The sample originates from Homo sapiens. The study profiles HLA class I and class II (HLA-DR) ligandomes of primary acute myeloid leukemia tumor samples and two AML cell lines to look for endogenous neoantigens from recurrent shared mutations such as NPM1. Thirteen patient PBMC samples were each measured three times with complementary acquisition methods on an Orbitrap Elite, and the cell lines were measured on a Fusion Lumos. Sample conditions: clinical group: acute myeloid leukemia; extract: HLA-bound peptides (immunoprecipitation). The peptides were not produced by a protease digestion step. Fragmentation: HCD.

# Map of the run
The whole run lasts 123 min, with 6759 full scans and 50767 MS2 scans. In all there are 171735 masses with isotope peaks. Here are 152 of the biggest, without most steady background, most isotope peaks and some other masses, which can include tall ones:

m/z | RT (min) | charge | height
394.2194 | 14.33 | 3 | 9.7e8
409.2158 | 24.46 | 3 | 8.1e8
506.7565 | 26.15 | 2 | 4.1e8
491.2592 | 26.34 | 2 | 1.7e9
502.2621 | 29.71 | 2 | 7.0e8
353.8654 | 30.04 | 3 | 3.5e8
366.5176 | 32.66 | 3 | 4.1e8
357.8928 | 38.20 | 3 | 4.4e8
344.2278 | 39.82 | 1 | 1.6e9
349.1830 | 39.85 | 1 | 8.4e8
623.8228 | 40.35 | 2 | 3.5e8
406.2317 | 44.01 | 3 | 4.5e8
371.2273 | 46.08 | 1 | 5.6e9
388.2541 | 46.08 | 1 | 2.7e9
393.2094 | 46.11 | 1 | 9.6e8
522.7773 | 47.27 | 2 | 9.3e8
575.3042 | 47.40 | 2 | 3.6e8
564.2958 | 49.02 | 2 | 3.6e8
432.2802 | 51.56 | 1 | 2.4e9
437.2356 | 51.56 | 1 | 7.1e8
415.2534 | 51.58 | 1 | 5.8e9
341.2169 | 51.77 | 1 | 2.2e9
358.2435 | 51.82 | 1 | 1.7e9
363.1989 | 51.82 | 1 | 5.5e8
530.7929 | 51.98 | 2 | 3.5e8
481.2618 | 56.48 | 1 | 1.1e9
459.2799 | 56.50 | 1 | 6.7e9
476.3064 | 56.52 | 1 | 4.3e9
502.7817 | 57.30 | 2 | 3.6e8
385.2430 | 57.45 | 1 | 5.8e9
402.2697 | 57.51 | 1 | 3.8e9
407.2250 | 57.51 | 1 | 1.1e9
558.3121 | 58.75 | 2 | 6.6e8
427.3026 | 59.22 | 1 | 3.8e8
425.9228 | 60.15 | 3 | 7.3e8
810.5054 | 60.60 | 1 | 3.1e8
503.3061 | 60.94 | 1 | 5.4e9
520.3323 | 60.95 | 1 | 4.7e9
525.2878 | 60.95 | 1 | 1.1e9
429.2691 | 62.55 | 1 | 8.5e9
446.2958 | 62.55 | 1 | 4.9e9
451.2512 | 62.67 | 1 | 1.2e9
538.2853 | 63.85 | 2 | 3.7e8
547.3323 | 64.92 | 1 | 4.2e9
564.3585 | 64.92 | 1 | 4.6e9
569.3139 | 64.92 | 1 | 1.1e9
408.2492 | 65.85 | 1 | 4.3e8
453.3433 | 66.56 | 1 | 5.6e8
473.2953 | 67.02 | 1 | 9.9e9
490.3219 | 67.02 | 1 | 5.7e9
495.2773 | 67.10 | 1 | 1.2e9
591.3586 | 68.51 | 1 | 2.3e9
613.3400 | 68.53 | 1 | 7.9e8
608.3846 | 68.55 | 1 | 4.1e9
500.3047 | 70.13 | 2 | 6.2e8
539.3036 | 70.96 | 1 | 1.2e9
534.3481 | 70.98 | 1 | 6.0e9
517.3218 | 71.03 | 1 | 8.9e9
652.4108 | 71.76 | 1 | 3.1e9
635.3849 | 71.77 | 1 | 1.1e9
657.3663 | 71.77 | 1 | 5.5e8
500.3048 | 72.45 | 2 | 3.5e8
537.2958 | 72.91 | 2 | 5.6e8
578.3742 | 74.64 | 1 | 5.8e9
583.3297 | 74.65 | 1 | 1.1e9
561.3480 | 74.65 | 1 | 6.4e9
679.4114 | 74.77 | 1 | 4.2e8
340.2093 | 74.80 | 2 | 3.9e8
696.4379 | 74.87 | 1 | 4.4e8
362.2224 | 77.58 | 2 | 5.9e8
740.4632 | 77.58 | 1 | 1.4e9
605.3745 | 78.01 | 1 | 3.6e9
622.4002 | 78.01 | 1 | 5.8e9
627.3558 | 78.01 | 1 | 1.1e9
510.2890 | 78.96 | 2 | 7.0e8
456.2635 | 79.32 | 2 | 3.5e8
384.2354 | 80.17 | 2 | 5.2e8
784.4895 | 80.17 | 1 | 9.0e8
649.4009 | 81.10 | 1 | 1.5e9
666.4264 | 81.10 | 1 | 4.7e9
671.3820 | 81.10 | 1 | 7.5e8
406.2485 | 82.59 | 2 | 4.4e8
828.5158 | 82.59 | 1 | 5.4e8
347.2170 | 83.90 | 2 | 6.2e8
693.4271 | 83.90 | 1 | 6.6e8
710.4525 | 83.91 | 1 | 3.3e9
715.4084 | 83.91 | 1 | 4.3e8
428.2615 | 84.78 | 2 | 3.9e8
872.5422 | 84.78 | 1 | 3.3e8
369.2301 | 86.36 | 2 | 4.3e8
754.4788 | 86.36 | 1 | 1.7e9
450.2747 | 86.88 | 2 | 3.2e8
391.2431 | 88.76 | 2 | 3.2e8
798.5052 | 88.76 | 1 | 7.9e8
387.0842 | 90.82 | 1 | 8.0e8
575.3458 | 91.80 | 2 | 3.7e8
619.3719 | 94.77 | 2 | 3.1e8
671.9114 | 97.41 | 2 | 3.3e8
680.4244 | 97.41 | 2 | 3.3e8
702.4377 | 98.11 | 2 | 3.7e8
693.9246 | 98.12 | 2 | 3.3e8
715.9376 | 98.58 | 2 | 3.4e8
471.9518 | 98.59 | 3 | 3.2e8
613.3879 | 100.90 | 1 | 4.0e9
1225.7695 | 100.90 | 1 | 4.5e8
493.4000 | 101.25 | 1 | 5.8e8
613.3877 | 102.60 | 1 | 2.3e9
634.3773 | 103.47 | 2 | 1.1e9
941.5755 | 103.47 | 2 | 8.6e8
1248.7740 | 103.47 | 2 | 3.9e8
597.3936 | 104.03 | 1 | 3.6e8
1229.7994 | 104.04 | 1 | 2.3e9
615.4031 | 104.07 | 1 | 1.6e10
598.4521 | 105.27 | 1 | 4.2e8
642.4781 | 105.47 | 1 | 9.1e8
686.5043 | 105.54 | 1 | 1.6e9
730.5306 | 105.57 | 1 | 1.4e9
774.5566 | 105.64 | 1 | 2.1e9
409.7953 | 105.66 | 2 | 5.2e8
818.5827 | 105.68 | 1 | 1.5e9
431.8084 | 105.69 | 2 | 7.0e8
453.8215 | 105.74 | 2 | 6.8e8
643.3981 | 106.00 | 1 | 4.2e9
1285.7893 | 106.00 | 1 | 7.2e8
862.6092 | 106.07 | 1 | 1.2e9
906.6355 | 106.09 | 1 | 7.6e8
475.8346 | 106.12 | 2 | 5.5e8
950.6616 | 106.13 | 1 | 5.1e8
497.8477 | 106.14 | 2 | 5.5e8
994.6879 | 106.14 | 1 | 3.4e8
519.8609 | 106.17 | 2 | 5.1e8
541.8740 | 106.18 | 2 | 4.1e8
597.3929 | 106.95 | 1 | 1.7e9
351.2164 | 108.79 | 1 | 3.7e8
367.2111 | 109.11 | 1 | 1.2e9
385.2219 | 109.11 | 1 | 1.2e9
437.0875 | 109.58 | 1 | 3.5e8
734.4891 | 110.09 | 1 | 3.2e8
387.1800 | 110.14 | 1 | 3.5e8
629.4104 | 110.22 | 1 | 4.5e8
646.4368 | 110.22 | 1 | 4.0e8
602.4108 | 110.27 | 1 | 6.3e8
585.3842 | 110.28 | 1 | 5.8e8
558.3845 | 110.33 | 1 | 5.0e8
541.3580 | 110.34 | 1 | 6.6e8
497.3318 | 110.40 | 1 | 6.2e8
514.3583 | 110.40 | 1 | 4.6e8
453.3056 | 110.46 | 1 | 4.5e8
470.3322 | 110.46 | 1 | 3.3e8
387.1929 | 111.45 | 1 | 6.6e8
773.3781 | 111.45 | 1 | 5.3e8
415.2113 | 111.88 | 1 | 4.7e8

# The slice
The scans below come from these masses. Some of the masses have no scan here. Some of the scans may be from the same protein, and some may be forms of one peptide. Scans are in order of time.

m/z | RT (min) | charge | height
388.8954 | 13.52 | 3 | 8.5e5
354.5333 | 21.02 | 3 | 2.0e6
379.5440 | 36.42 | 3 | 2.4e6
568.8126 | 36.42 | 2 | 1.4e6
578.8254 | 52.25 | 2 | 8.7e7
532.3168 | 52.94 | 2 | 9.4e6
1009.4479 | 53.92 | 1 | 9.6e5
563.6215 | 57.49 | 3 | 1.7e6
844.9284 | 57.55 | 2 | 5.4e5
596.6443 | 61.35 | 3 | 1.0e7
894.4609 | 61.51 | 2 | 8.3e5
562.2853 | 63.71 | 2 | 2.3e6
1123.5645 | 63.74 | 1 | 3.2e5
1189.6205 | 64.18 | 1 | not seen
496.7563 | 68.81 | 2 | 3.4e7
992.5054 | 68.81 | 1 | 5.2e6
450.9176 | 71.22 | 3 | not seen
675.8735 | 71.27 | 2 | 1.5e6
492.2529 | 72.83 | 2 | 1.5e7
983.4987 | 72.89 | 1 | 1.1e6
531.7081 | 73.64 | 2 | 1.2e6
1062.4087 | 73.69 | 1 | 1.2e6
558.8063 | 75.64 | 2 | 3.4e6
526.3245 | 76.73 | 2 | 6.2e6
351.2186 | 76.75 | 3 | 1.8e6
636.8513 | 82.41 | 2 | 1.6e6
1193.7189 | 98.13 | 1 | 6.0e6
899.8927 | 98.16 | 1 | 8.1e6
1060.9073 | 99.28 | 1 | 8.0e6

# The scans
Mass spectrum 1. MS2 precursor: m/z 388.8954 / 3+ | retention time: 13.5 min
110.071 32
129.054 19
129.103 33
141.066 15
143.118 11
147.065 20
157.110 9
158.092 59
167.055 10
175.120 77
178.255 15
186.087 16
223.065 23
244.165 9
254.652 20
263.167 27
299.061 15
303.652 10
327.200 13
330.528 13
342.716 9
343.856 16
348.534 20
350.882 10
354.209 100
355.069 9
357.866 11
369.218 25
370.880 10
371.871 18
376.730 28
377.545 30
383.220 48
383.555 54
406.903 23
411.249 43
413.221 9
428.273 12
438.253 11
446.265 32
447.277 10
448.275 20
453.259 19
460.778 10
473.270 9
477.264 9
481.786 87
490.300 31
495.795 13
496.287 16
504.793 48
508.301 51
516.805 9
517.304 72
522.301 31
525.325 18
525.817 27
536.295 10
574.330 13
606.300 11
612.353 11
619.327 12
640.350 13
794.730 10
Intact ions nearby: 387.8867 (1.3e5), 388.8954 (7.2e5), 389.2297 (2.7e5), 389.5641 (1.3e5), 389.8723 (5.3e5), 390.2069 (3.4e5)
Fragment matches: y8-NH3++ at 481.786, y1 at 175.120, y9-NH3++ at 517.304, a2 at 158.092, precursor-NH3+++ iso1 at 383.555, y4-NH3 at 508.301, precursor-NH3+++ at 383.220, y3-NH3 at 411.249, y7-NH3++ at 446.265, y8++ at 490.300, y6++ at 376.730, y4++ at 263.167, y9++ at 525.817, y4-NH3++ at 254.652, y4 at 525.325, b2 at 186.087, y5++ at 327.200, b6 at 640.350, y3 at 428.273, y9+++ at 350.882, b4 at 413.221, y1-H2O at 157.110
Potential peptides: {"NAARVQPPRR": "99%"}

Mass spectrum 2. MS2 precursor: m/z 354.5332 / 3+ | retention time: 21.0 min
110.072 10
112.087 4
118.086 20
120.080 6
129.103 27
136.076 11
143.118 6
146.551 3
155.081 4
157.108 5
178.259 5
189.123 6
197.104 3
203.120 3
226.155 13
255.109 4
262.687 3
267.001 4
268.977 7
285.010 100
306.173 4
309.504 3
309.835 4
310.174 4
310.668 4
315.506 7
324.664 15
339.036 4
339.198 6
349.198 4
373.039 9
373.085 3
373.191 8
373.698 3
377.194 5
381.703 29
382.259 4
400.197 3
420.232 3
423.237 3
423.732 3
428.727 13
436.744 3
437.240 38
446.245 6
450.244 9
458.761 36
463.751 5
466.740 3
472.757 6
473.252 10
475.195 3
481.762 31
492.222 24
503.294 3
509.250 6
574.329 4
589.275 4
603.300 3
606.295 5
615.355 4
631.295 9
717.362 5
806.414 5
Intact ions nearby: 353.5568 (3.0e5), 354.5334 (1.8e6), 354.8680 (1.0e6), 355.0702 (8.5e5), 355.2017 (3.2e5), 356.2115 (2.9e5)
Fragment matches: b7++ at 437.240, b4 at 492.222, y1 at 118.086, b5++ at 324.664, b7-NH3++ at 428.727, immonium Y at 136.076, b5-NH3 at 631.295, b6++ at 373.191, b8++ at 472.757, y2 at 189.123, b3 at 377.194, b8-H2O++ at 463.751, immonium R-NH3 at 112.087, a3 at 349.198, RPK internal at 382.259, b2-NH3 at 197.104, b4-NH3 at 475.195
Potential peptides: {"RGYDRPKAV": "99%"}

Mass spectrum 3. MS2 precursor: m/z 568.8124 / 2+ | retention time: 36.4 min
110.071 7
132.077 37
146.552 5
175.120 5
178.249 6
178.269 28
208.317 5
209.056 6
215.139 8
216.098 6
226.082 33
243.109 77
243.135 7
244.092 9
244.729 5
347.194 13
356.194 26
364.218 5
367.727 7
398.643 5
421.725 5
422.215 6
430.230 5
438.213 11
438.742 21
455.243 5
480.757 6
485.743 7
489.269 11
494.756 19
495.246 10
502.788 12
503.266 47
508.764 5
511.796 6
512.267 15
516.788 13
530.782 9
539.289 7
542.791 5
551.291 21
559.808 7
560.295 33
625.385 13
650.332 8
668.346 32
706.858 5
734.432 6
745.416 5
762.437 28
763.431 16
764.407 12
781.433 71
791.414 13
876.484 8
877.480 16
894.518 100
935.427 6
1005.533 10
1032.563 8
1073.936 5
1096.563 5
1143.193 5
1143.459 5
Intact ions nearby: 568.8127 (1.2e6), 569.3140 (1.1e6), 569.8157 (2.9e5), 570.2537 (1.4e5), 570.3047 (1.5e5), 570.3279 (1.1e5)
Fragment matches: y7 at 894.518, b2 at 243.109, y6 at 781.433, b8++ at 503.266, b2-NH3 at 226.082, precursor-NH3++ at 560.295, y5 at 668.346, b6 at 762.437, b3 at 356.194, b7++ at 438.742, b8-NH3++ at 494.756, y6-H2O at 763.431, y7-NH3 at 877.480, b5 at 625.385, y6-NH3 at 764.407, y8-H2O++ at 502.788, b8 at 1005.533, NE internal at 244.092, y5-H2O at 650.332, b7 at 876.484, immonium H at 110.071, precursor-H2O++ at 559.808, y2-H2O at 243.135, y8++ at 511.796, NE-CO internal at 216.098, b7-NH3++ at 430.230, b6-NH3 at 745.416
Potential peptides: {"NQIIRHNEL": "99%"}

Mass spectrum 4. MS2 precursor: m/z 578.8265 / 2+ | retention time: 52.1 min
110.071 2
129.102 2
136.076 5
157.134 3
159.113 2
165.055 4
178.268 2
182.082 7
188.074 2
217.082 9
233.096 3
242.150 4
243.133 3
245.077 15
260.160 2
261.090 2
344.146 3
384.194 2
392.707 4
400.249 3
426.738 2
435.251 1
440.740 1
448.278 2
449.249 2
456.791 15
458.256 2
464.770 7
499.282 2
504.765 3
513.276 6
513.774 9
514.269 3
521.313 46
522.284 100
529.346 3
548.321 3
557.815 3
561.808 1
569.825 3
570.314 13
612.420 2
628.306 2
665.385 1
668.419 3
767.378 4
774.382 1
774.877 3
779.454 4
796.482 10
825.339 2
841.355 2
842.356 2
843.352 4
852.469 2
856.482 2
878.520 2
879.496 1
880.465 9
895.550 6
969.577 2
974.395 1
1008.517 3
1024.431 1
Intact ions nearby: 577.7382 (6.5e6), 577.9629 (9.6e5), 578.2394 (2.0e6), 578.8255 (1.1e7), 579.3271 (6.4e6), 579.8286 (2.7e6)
Fragment matches: no assignments
Potential peptides: unknown

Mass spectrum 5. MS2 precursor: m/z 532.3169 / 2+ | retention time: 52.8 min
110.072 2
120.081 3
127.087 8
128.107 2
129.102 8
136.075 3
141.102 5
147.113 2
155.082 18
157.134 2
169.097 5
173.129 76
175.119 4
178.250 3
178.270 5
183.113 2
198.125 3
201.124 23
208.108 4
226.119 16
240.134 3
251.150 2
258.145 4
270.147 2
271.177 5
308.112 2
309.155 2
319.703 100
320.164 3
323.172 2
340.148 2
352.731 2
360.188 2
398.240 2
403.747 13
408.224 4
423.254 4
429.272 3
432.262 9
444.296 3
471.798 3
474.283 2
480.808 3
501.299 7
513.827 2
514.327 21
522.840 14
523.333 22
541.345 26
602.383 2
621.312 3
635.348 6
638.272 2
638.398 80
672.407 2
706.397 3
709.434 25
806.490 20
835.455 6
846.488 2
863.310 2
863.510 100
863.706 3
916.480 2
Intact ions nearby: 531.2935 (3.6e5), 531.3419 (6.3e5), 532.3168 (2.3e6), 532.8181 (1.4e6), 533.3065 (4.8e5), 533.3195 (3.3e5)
Fragment matches: y9 at 863.510, y6++ at 319.703, y6 at 638.398, a2 at 173.129, y5 at 541.345, y7 at 709.434, b2 at 201.124, y8 at 806.490, GP internal at 155.082, GPA internal at 226.119, y8++ at 403.747, y9++ at 432.262, GP-CO internal at 127.087, PA internal at 169.097, PA-CO internal at 141.102, y5++ at 271.177, b3 at 258.145, y1 at 175.119, b5-H2O at 408.224, b3-H2O at 240.134, y4 at 444.296, GPAP internal at 323.172, y9-NH3 at 846.488, b2-H2O at 183.113
Potential peptides: {"TVGPAPPGVLR": "99%"}

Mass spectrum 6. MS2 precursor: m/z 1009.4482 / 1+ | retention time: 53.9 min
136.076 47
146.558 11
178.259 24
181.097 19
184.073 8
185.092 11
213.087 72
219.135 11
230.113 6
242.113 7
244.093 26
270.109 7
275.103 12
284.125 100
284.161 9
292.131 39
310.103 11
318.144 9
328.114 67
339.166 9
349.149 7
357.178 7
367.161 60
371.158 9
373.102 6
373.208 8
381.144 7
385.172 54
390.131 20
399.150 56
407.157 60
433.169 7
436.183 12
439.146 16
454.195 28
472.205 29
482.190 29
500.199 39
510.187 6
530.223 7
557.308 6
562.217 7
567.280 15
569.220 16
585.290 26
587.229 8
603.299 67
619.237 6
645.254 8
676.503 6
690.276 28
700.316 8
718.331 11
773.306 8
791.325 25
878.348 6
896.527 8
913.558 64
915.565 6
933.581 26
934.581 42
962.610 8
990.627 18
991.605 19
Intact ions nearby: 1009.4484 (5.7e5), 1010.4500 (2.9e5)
Fragment matches: PDA internal at 284.125, y6 at 603.299, DPD internal at 328.114, b3 at 407.157, DPDA internal at 399.150, PDAT internal at 385.172, immonium Y at 136.076, b2 at 292.131, PDATS internal at 472.205, b6 at 690.276, y6-H2O at 585.290, b7 at 791.325, y7 at 718.331, y2 at 219.135, y7-H2O at 700.316, y4-H2O at 373.208, b7-H2O at 773.306, b8 at 878.348, b5 at 619.237
Potential peptides: {"YQDPDATSL": "99%"}

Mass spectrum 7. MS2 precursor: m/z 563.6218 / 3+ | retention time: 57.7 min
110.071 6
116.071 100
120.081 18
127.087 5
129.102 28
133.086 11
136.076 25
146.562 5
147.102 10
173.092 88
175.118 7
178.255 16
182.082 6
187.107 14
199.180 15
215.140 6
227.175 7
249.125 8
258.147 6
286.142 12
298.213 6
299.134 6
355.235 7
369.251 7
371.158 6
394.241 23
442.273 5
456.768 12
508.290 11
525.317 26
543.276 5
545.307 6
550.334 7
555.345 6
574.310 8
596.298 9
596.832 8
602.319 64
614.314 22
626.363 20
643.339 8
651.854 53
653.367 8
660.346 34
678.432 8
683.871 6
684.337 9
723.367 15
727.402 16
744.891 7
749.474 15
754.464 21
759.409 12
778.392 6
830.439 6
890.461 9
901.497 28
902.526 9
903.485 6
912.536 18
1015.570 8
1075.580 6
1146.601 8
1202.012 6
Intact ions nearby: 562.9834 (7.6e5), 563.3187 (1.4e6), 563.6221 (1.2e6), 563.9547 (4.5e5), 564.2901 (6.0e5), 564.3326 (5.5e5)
Fragment matches: y1 at 116.071, y2 at 173.092, immonium Y at 136.076, b6 at 614.314, b7 at 727.402, b14++ at 723.367, b3 at 286.142, b8 at 890.461, b6-H2O at 596.298, b10 at 1075.580, a3 at 258.147, PGSE internal at 371.158, b16-H2O++ at 778.392, GPGS internal at 299.134, b5 at 543.276
Potential peptides: {"DGLEKAIYKGPGSEAGP": "99%"}

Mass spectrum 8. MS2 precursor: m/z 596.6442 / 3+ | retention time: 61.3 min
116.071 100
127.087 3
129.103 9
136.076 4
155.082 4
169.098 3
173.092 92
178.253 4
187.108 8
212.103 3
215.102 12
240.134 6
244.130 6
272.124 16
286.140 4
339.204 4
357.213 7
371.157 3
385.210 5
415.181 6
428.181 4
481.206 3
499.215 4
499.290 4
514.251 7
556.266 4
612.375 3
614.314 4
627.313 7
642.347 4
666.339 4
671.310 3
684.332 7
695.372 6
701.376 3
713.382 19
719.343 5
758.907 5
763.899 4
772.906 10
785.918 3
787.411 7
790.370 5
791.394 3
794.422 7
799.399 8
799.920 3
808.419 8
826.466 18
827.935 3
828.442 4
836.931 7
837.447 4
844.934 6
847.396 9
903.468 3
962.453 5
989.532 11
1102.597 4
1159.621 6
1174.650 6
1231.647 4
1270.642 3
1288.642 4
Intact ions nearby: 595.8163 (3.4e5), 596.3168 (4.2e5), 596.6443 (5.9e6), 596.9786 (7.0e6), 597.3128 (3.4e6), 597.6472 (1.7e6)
Relative to scan 7, the neutral mass is about 99.07 Da heavier. Shared peaks include that scan's y1 and y2. Moved by the same mass: that scan's b3 to 385.210 (b4 here), b5 to 642.347 (b6 here), b6 to 713.382 (b7 here), b7 to 826.466 (b8 here), b8 to 989.532 (b9 here).
Fragment matches: y1 at 116.071, y2 at 173.092, b7 at 713.382, b8 at 826.466, b3 at 272.124, b2 at 215.102, b9 at 989.532, b15++ at 772.906, b16++ at 808.419, a2 at 187.108, y9 at 799.399, a4 at 357.213, y16++ at 787.411, b17++ at 836.931, b5 at 514.251, b7-H2O at 695.372, y3 at 244.130, y17++ at 844.934, b11 at 1174.650, DGLE internal at 415.181, y10 at 962.453, y15++ at 758.907, b4 at 385.210, b6 at 642.347, b17-H2O++ iso1 at 828.442, DGL internal at 286.140, y6-H2O at 499.215, y2-H2O at 155.082, immonium Y at 136.076, b15-H2O++ at 763.899, b16-NH3++ at 799.920, PGSE internal at 371.157, GPG internal at 212.103, b17-H2O++ at 827.935, y8 at 671.310
Potential peptides: {"VDGLEKAIYKGPGSEAGP": "99%"}

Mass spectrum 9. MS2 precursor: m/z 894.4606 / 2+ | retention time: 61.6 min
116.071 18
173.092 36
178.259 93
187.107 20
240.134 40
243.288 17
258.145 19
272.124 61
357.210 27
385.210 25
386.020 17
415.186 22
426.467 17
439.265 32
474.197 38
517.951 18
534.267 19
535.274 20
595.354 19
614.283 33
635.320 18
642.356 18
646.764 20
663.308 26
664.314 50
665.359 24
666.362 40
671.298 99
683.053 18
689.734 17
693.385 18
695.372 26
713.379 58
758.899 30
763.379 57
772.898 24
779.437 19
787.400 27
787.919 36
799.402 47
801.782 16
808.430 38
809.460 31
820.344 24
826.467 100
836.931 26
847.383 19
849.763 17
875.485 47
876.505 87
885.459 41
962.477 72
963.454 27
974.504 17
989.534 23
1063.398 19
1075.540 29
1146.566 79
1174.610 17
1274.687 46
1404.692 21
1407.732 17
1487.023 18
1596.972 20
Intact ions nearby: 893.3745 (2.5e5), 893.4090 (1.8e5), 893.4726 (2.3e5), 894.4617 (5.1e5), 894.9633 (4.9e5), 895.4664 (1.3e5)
The same neutral mass as scan 8, at another charge and at about the same time. Shared peaks include scan 8's b16++, b17++, y1, y2, y8, y9, y15++ and y16++.
Fragment matches: b8 at 826.467, y8 at 671.298, y12 at 1146.566, y10 at 962.477, b3 at 272.124, b7 at 713.379, y9 at 799.402, y13 at 1274.687, precursor-H2O++ at 885.459, EK-H2O internal at 240.134, b16++ at 808.430, y2 at 173.092, y7 at 614.283, y15++ at 758.899, y11 at 1075.540, y16++ at 787.400, b7-H2O at 695.372, b17++ at 836.931, b4 at 385.210, b15++ at 772.898, b9 at 989.534, a2 at 187.107, EK internal at 258.145, y1 at 116.071, b6 at 642.356
Potential peptides: {"VDGLEKAIYKGPGSEAGP": "99%"}

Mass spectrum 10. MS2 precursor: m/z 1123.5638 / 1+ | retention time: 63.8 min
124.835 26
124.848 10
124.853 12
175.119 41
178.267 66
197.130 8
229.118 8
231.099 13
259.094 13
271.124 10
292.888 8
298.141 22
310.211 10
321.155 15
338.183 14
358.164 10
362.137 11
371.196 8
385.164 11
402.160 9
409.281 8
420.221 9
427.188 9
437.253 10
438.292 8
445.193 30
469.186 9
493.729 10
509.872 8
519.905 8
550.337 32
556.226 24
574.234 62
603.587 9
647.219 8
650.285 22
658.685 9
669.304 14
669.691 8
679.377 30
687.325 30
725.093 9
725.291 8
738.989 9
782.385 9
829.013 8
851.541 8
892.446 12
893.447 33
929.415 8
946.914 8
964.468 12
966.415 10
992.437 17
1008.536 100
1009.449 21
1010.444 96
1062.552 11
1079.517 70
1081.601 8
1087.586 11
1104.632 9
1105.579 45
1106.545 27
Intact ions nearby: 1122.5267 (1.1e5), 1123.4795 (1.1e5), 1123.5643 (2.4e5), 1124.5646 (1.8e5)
Fragment matches: y8 at 1008.536, b5 at 574.234, y1 at 175.119, y4 at 550.337, b4 at 445.193, y5 at 679.377, b6 at 687.325, precursor-NH3 at 1106.545, b5-H2O at 556.226, b6-H2O at 669.304, y2 at 338.183, y3 at 437.253, VEE internal at 358.164, b4-H2O at 427.188
Potential peptides: {"DTVEEIVYR": "99%"}

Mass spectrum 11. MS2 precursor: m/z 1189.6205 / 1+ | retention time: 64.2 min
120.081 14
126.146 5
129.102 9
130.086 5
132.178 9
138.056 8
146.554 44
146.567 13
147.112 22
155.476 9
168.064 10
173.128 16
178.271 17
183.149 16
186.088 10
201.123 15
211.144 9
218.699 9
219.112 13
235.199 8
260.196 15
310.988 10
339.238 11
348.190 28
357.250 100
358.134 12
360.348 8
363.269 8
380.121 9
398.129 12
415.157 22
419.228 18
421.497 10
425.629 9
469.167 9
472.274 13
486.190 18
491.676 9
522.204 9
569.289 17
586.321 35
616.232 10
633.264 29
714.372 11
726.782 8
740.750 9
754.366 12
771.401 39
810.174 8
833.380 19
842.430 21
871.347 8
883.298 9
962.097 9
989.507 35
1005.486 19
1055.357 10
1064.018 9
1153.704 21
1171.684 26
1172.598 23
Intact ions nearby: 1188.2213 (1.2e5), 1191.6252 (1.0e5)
Fragment matches: y3 at 357.250, y7 at 771.401, y9 at 989.507, y5 at 586.321, b3 at 348.190, precursor-NH3 at 1172.598, y1 at 147.112, GQND internal at 415.157, y8 at 842.430, b8 at 833.380, b4 at 419.228, y5-NH3 at 569.289, a2 at 173.128, PL-CO internal at 183.149, y2 at 260.196, b2 at 201.123, immonium F at 120.081, y4 at 472.274, FA internal at 219.112, y7-NH3 at 754.366, QND internal at 358.134, y6 at 714.372, y3-H2O at 339.238, GQ internal at 186.088, PL internal at 211.144, y1-H2O at 129.102
Potential peptides: {"SIFAGQNDPLK": "99%"}

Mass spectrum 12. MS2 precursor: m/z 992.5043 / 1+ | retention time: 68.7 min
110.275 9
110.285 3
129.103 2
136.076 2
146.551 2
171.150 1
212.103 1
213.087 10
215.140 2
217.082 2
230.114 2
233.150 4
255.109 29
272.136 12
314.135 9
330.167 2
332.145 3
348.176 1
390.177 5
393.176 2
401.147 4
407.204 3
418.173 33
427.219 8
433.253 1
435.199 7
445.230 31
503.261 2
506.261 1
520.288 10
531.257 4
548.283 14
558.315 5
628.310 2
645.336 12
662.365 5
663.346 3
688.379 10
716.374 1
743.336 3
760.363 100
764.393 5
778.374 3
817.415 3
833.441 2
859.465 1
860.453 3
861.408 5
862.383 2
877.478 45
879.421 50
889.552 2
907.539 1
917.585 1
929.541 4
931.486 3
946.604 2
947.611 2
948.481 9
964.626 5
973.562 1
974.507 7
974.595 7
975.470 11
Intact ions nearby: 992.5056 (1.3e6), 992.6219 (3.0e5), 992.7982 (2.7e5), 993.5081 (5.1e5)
Fragment matches: b6 at 760.363, y7 at 877.478, y4 at 445.230, b4 at 548.283, b2 at 272.136, b5 at 645.336, a4 at 520.288, PD internal at 213.087, PDT internal at 314.135, y4-H2O at 427.219, b3 at 435.199, b7 at 861.408, y5 at 558.315, y2 at 233.150, b4-NH3 at 531.257, y7-NH3 at 860.453, a3 at 407.204, b6-NH3 at 743.336, immonium Y at 136.076, b5-NH3 at 628.310, y2-H2O at 215.140, DT internal at 217.082, y3-H2O at 330.167, RYL internal at 433.253, y7-H2O at 859.465, y3 at 348.176
Potential peptides: {"DRYLPDTL": "99%"}

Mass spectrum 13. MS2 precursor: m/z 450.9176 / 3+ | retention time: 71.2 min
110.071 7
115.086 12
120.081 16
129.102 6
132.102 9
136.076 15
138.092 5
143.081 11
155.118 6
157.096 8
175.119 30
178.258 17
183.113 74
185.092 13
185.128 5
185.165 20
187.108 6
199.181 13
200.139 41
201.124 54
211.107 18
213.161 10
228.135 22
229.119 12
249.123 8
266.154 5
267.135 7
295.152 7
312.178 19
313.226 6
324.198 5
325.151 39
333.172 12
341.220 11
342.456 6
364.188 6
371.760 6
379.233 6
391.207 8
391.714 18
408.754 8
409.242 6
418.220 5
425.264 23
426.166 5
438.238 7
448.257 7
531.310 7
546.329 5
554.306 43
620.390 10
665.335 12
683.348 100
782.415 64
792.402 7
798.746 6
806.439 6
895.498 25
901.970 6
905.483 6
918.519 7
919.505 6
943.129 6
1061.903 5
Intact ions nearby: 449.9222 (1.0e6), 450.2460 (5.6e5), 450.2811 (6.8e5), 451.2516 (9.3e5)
Fragment matches: y5 at 683.348, y6 at 782.415, a2 at 201.124, y4 at 554.306, NL-CO internal at 200.139, b3-H2O at 325.151, y1 at 175.119, y7 at 895.498, y3 at 425.264, NL internal at 228.135, LV-CO internal at 185.165, y2 at 312.178, y6++ at 391.714, b2-H2O at 211.107, y5-H2O at 665.335, y5-H2O++ at 333.172, b2 at 229.119, NLL internal at 341.220, LV internal at 213.161, immonium H at 110.071, b4-H2O at 438.238, y2-NH3 at 295.152, y7++ at 448.257
Potential peptides: {"EVNLLVEEIHR": "99%"}

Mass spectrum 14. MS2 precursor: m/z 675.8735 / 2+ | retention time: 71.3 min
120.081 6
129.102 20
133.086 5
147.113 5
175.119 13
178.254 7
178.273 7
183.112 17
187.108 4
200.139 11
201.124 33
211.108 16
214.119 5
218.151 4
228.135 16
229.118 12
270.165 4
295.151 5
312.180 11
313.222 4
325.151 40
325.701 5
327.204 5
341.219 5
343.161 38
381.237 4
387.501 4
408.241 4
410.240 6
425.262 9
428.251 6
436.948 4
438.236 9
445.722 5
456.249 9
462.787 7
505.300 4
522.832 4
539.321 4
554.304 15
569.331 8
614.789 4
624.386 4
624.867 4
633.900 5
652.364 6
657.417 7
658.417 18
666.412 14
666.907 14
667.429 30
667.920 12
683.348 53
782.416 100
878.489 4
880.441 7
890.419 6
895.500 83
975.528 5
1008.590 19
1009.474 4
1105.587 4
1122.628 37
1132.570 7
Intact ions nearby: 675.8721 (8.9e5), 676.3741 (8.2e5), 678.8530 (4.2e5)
The same neutral mass as scan 13, in a different charge state and at about the same time. Shared peaks include scan 13's b2, y1, y2, y3, y4, y5, y6 and y7.
Fragment matches: y6 at 782.416, y7 at 895.500, y5 at 683.348, b3-H2O at 325.151, b3 at 343.161, y9 at 1122.628, a2 at 201.124, y8 at 1008.590, NL internal at 228.135, b2-H2O at 211.108, y4 at 554.304, y1 at 175.119, b2 at 229.118, y2 at 312.180, NL-CO internal at 200.139, y3 at 425.262, b4-H2O at 438.236, b4 at 456.249, b5 at 569.331, a4 at 428.251, y2-NH3 at 295.151, NLL internal at 341.219, VNL internal at 327.204, VN internal at 214.119, y3-NH3 at 408.241
Potential peptides: {"EVNLLVEEIHR": "99%"}

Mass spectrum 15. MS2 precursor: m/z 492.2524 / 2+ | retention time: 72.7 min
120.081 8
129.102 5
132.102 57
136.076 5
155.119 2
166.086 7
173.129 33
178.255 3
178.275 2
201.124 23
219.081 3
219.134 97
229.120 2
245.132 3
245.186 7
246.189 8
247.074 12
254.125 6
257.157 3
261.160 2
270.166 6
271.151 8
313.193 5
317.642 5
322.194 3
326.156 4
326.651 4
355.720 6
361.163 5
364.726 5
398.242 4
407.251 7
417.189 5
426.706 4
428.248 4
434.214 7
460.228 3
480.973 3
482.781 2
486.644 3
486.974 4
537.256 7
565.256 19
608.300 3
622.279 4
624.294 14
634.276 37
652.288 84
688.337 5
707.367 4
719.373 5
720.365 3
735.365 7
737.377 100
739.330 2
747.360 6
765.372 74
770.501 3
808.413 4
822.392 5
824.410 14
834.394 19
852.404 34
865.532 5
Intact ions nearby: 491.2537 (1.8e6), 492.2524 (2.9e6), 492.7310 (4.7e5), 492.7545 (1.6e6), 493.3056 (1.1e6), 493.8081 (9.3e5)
Fragment matches: a6 at 737.377, y2 at 219.134, b5 at 652.288, b6 at 765.372, y1 at 132.102, b5-H2O at 634.276, b7 at 852.404, y2-H2O at 201.124, b7-H2O at 834.394, b4 at 565.256, a7 at 824.410, a5 at 624.294, b2 at 271.151, a4 at 537.256, b3 at 434.214, b2-NH3 at 254.125, b6-H2O at 747.360, b5-H2O++ at 317.642, immonium Y at 136.076, b3-NH3 at 417.189, b7++ at 426.706, b5++ at 326.651, MS internal at 219.081
Potential peptides: {"NRYMSISL": "98%"}

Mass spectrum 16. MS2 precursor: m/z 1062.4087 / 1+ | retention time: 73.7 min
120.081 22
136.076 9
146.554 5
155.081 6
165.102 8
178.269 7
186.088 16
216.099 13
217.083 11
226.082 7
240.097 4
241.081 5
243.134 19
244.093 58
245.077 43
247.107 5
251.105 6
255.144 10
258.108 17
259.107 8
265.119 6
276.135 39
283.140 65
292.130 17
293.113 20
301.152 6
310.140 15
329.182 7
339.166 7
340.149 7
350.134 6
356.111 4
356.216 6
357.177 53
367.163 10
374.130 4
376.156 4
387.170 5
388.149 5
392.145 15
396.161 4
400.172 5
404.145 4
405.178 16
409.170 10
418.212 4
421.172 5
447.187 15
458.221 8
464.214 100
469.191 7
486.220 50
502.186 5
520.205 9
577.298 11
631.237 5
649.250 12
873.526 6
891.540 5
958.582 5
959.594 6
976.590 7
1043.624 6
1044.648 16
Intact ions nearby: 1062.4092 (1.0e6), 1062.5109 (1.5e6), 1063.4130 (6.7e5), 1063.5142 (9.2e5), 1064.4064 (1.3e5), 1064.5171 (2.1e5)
Fragment matches: b2 at 245.077, immonium F at 120.081, b3 at 392.145, b5 at 649.250, a2 at 217.083, b4 at 520.205, immonium Y at 136.076, y2 at 251.105, b5-H2O at 631.237, y3-H2O at 396.161
Potential peptides: {"DEFQEYTM": "98%"}

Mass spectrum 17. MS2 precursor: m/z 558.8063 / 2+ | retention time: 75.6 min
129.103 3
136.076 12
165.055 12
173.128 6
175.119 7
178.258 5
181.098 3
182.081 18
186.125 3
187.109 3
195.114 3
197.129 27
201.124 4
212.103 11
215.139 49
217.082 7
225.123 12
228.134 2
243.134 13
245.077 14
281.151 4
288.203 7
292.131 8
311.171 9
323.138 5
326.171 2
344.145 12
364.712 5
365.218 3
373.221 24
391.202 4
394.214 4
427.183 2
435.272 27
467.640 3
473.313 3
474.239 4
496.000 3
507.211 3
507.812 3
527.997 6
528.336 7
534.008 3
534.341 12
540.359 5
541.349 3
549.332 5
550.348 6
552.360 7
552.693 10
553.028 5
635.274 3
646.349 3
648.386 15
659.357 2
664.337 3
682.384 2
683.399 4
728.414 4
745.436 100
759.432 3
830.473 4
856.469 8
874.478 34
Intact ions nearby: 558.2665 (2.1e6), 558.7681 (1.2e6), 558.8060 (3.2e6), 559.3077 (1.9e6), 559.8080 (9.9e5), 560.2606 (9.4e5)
Fragment matches: y6 at 745.436, a2 at 215.139, y7 at 874.478, y3 at 435.272, y6++ at 373.221, y5 at 648.386, b2 at 243.134, y4 at 534.341, b2-H2O at 225.123, PN internal at 212.103, PNV internal at 311.171, y7-H2O at 856.469, y1 at 175.119, y2 at 288.203, y6-NH3++ at 364.712, y6-NH3 at 728.414
Potential peptides: {"EIEPNVFLR": "99%"}

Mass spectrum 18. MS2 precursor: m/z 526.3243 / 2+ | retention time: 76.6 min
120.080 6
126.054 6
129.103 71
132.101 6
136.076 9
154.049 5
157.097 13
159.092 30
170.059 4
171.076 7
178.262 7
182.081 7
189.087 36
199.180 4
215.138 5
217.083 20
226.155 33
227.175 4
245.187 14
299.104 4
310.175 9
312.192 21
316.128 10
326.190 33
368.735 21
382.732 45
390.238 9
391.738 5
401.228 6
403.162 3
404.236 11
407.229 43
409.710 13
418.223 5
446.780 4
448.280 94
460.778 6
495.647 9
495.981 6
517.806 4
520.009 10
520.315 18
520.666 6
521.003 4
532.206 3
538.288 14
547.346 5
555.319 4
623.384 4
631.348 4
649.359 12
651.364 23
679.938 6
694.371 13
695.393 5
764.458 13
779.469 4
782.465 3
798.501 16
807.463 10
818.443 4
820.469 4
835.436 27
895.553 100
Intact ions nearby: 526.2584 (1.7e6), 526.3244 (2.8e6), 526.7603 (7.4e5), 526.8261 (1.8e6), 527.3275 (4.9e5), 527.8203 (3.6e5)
Fragment matches: y7 at 895.553, y7++ at 448.280, a2 at 129.103, a3 at 226.155, y6 at 798.501, y2 at 245.187, PFRH internal at 538.288, PFRHLL internal at 764.458, b2 at 157.097, b7++ at 404.236, b7 at 807.463, b8++ at 460.778, immonium F at 120.080, y1 at 132.101, PFR internal at 401.228, y2-H2O at 227.175, precursor-NH3++ at 517.806, a7 at 779.469
Potential peptides: {"GVPFRHLLL": "99%"}
Further peaks fit a co-eluting peptide: SEWELPKY/2 at m/z 526.26, with y1 at 182.081, b2 at 217.083, y2 at 310.175, b3 at 403.162, y3 at 407.229, y4 at 520.315, b4 at 532.206, y5 at 649.359, y6 at 835.436

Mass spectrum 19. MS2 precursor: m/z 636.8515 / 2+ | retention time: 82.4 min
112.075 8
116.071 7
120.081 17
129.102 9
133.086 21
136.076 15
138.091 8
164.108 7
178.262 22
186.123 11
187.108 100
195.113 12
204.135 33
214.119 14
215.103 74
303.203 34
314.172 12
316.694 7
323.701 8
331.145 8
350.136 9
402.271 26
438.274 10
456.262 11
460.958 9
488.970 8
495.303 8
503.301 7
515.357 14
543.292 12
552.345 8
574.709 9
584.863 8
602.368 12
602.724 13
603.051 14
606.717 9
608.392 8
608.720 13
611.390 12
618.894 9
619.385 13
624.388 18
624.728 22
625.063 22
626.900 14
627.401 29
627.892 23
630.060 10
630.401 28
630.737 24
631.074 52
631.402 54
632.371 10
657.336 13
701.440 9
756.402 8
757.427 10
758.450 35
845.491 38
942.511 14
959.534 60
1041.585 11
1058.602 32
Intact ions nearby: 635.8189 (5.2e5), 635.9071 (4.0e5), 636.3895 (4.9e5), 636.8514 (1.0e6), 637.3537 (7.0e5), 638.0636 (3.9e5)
Fragment matches: a2 at 187.108, b2 at 215.103, y9 at 959.534, y8 at 845.491, y3 at 303.203, y2 at 204.135, y10 at 1058.602, y4 at 402.271, VN internal at 214.119, y9-NH3 at 942.511, y5 at 515.357, b3 at 314.172, y2-H2O at 186.123, y10-NH3 at 1041.585, GWLV internal at 456.262, y6 at 701.440, y1-H2O at 129.102
Potential peptides: {"DVVNSGWLVVGK": "99%"}

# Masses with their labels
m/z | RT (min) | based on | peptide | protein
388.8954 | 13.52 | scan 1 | NAARVQPPRR | SAMD1
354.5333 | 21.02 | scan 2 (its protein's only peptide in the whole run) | RGYDRPKAV | DCBLD1 (rests on one peptide)
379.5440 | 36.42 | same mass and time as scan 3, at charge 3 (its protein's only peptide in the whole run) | NQIIRHNEL | SHLD3 (rests on one peptide)
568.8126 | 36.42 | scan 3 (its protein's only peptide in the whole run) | NQIIRHNEL | SHLD3 (rests on one peptide)
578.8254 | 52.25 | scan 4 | unlabelled | -
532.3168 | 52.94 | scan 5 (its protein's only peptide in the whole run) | TVGPAPPGVLR | FRAT1 (rests on one peptide)
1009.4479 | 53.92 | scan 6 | YQDPDATSL | CHD1L
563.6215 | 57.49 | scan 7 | DGLEKAIYKGPGSEAGP | COMT
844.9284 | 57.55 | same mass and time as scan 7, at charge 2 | DGLEKAIYKGPGSEAGP | COMT
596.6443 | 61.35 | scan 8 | VDGLEKAIYKGPGSEAGP | COMT
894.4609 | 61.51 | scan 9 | VDGLEKAIYKGPGSEAGP | COMT
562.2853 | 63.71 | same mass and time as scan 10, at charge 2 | DTVEEIVYR | CHD1L
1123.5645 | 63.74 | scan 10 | DTVEEIVYR | CHD1L
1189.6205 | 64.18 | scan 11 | SIFAGQNDPLK | MAP4
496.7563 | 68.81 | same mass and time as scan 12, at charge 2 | DRYLPDTL | COMT
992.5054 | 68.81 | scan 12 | DRYLPDTL | COMT
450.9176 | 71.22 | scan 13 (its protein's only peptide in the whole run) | EVNLLVEEIHR | ABRACL (rests on one peptide)
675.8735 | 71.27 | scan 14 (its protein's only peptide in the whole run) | EVNLLVEEIHR | ABRACL (rests on one peptide)
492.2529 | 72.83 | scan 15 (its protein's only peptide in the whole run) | NRYMSISL | GPR35 (rests on one peptide)
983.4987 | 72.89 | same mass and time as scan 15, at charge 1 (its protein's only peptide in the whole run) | NRYMSISL | GPR35 (rests on one peptide)
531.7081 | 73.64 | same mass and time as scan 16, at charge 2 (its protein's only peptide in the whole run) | DEFQEYTM | CHURC1 (rests on one peptide)
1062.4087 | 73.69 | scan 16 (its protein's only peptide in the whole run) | DEFQEYTM | CHURC1 (rests on one peptide)
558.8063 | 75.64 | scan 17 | EIEPNVFLR | GBF1
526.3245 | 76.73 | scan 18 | GVPFRHLLL | CD4
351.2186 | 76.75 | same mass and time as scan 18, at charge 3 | GVPFRHLLL | CD4
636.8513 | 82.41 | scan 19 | DVVNSGWLVVGK | GBF1
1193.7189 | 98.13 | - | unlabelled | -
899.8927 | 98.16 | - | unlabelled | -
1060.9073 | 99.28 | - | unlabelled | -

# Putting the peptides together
- Scans 6 and 10: 2 peptides of Chromodomain-helicase-DNA-binding protein 1-like (CHD1L, Q86WJ1). These scans cover residues 473-481 and 709-717 of its 897 residues.
- Scans 7, 8, 9 and 12: 3 peptides of Catechol O-methyltransferase (COMT, P21964). These scans cover residues 195-202 and 254-271 of its 271 residues.
- Scans 17 and 19: 2 peptides of Golgi-specific brefeldin A-resistance guanine nucleotide exchange factor 1 (GBF1, Q92538). These scans cover residues 58-66 and 1341-1352 of its 1860 residues.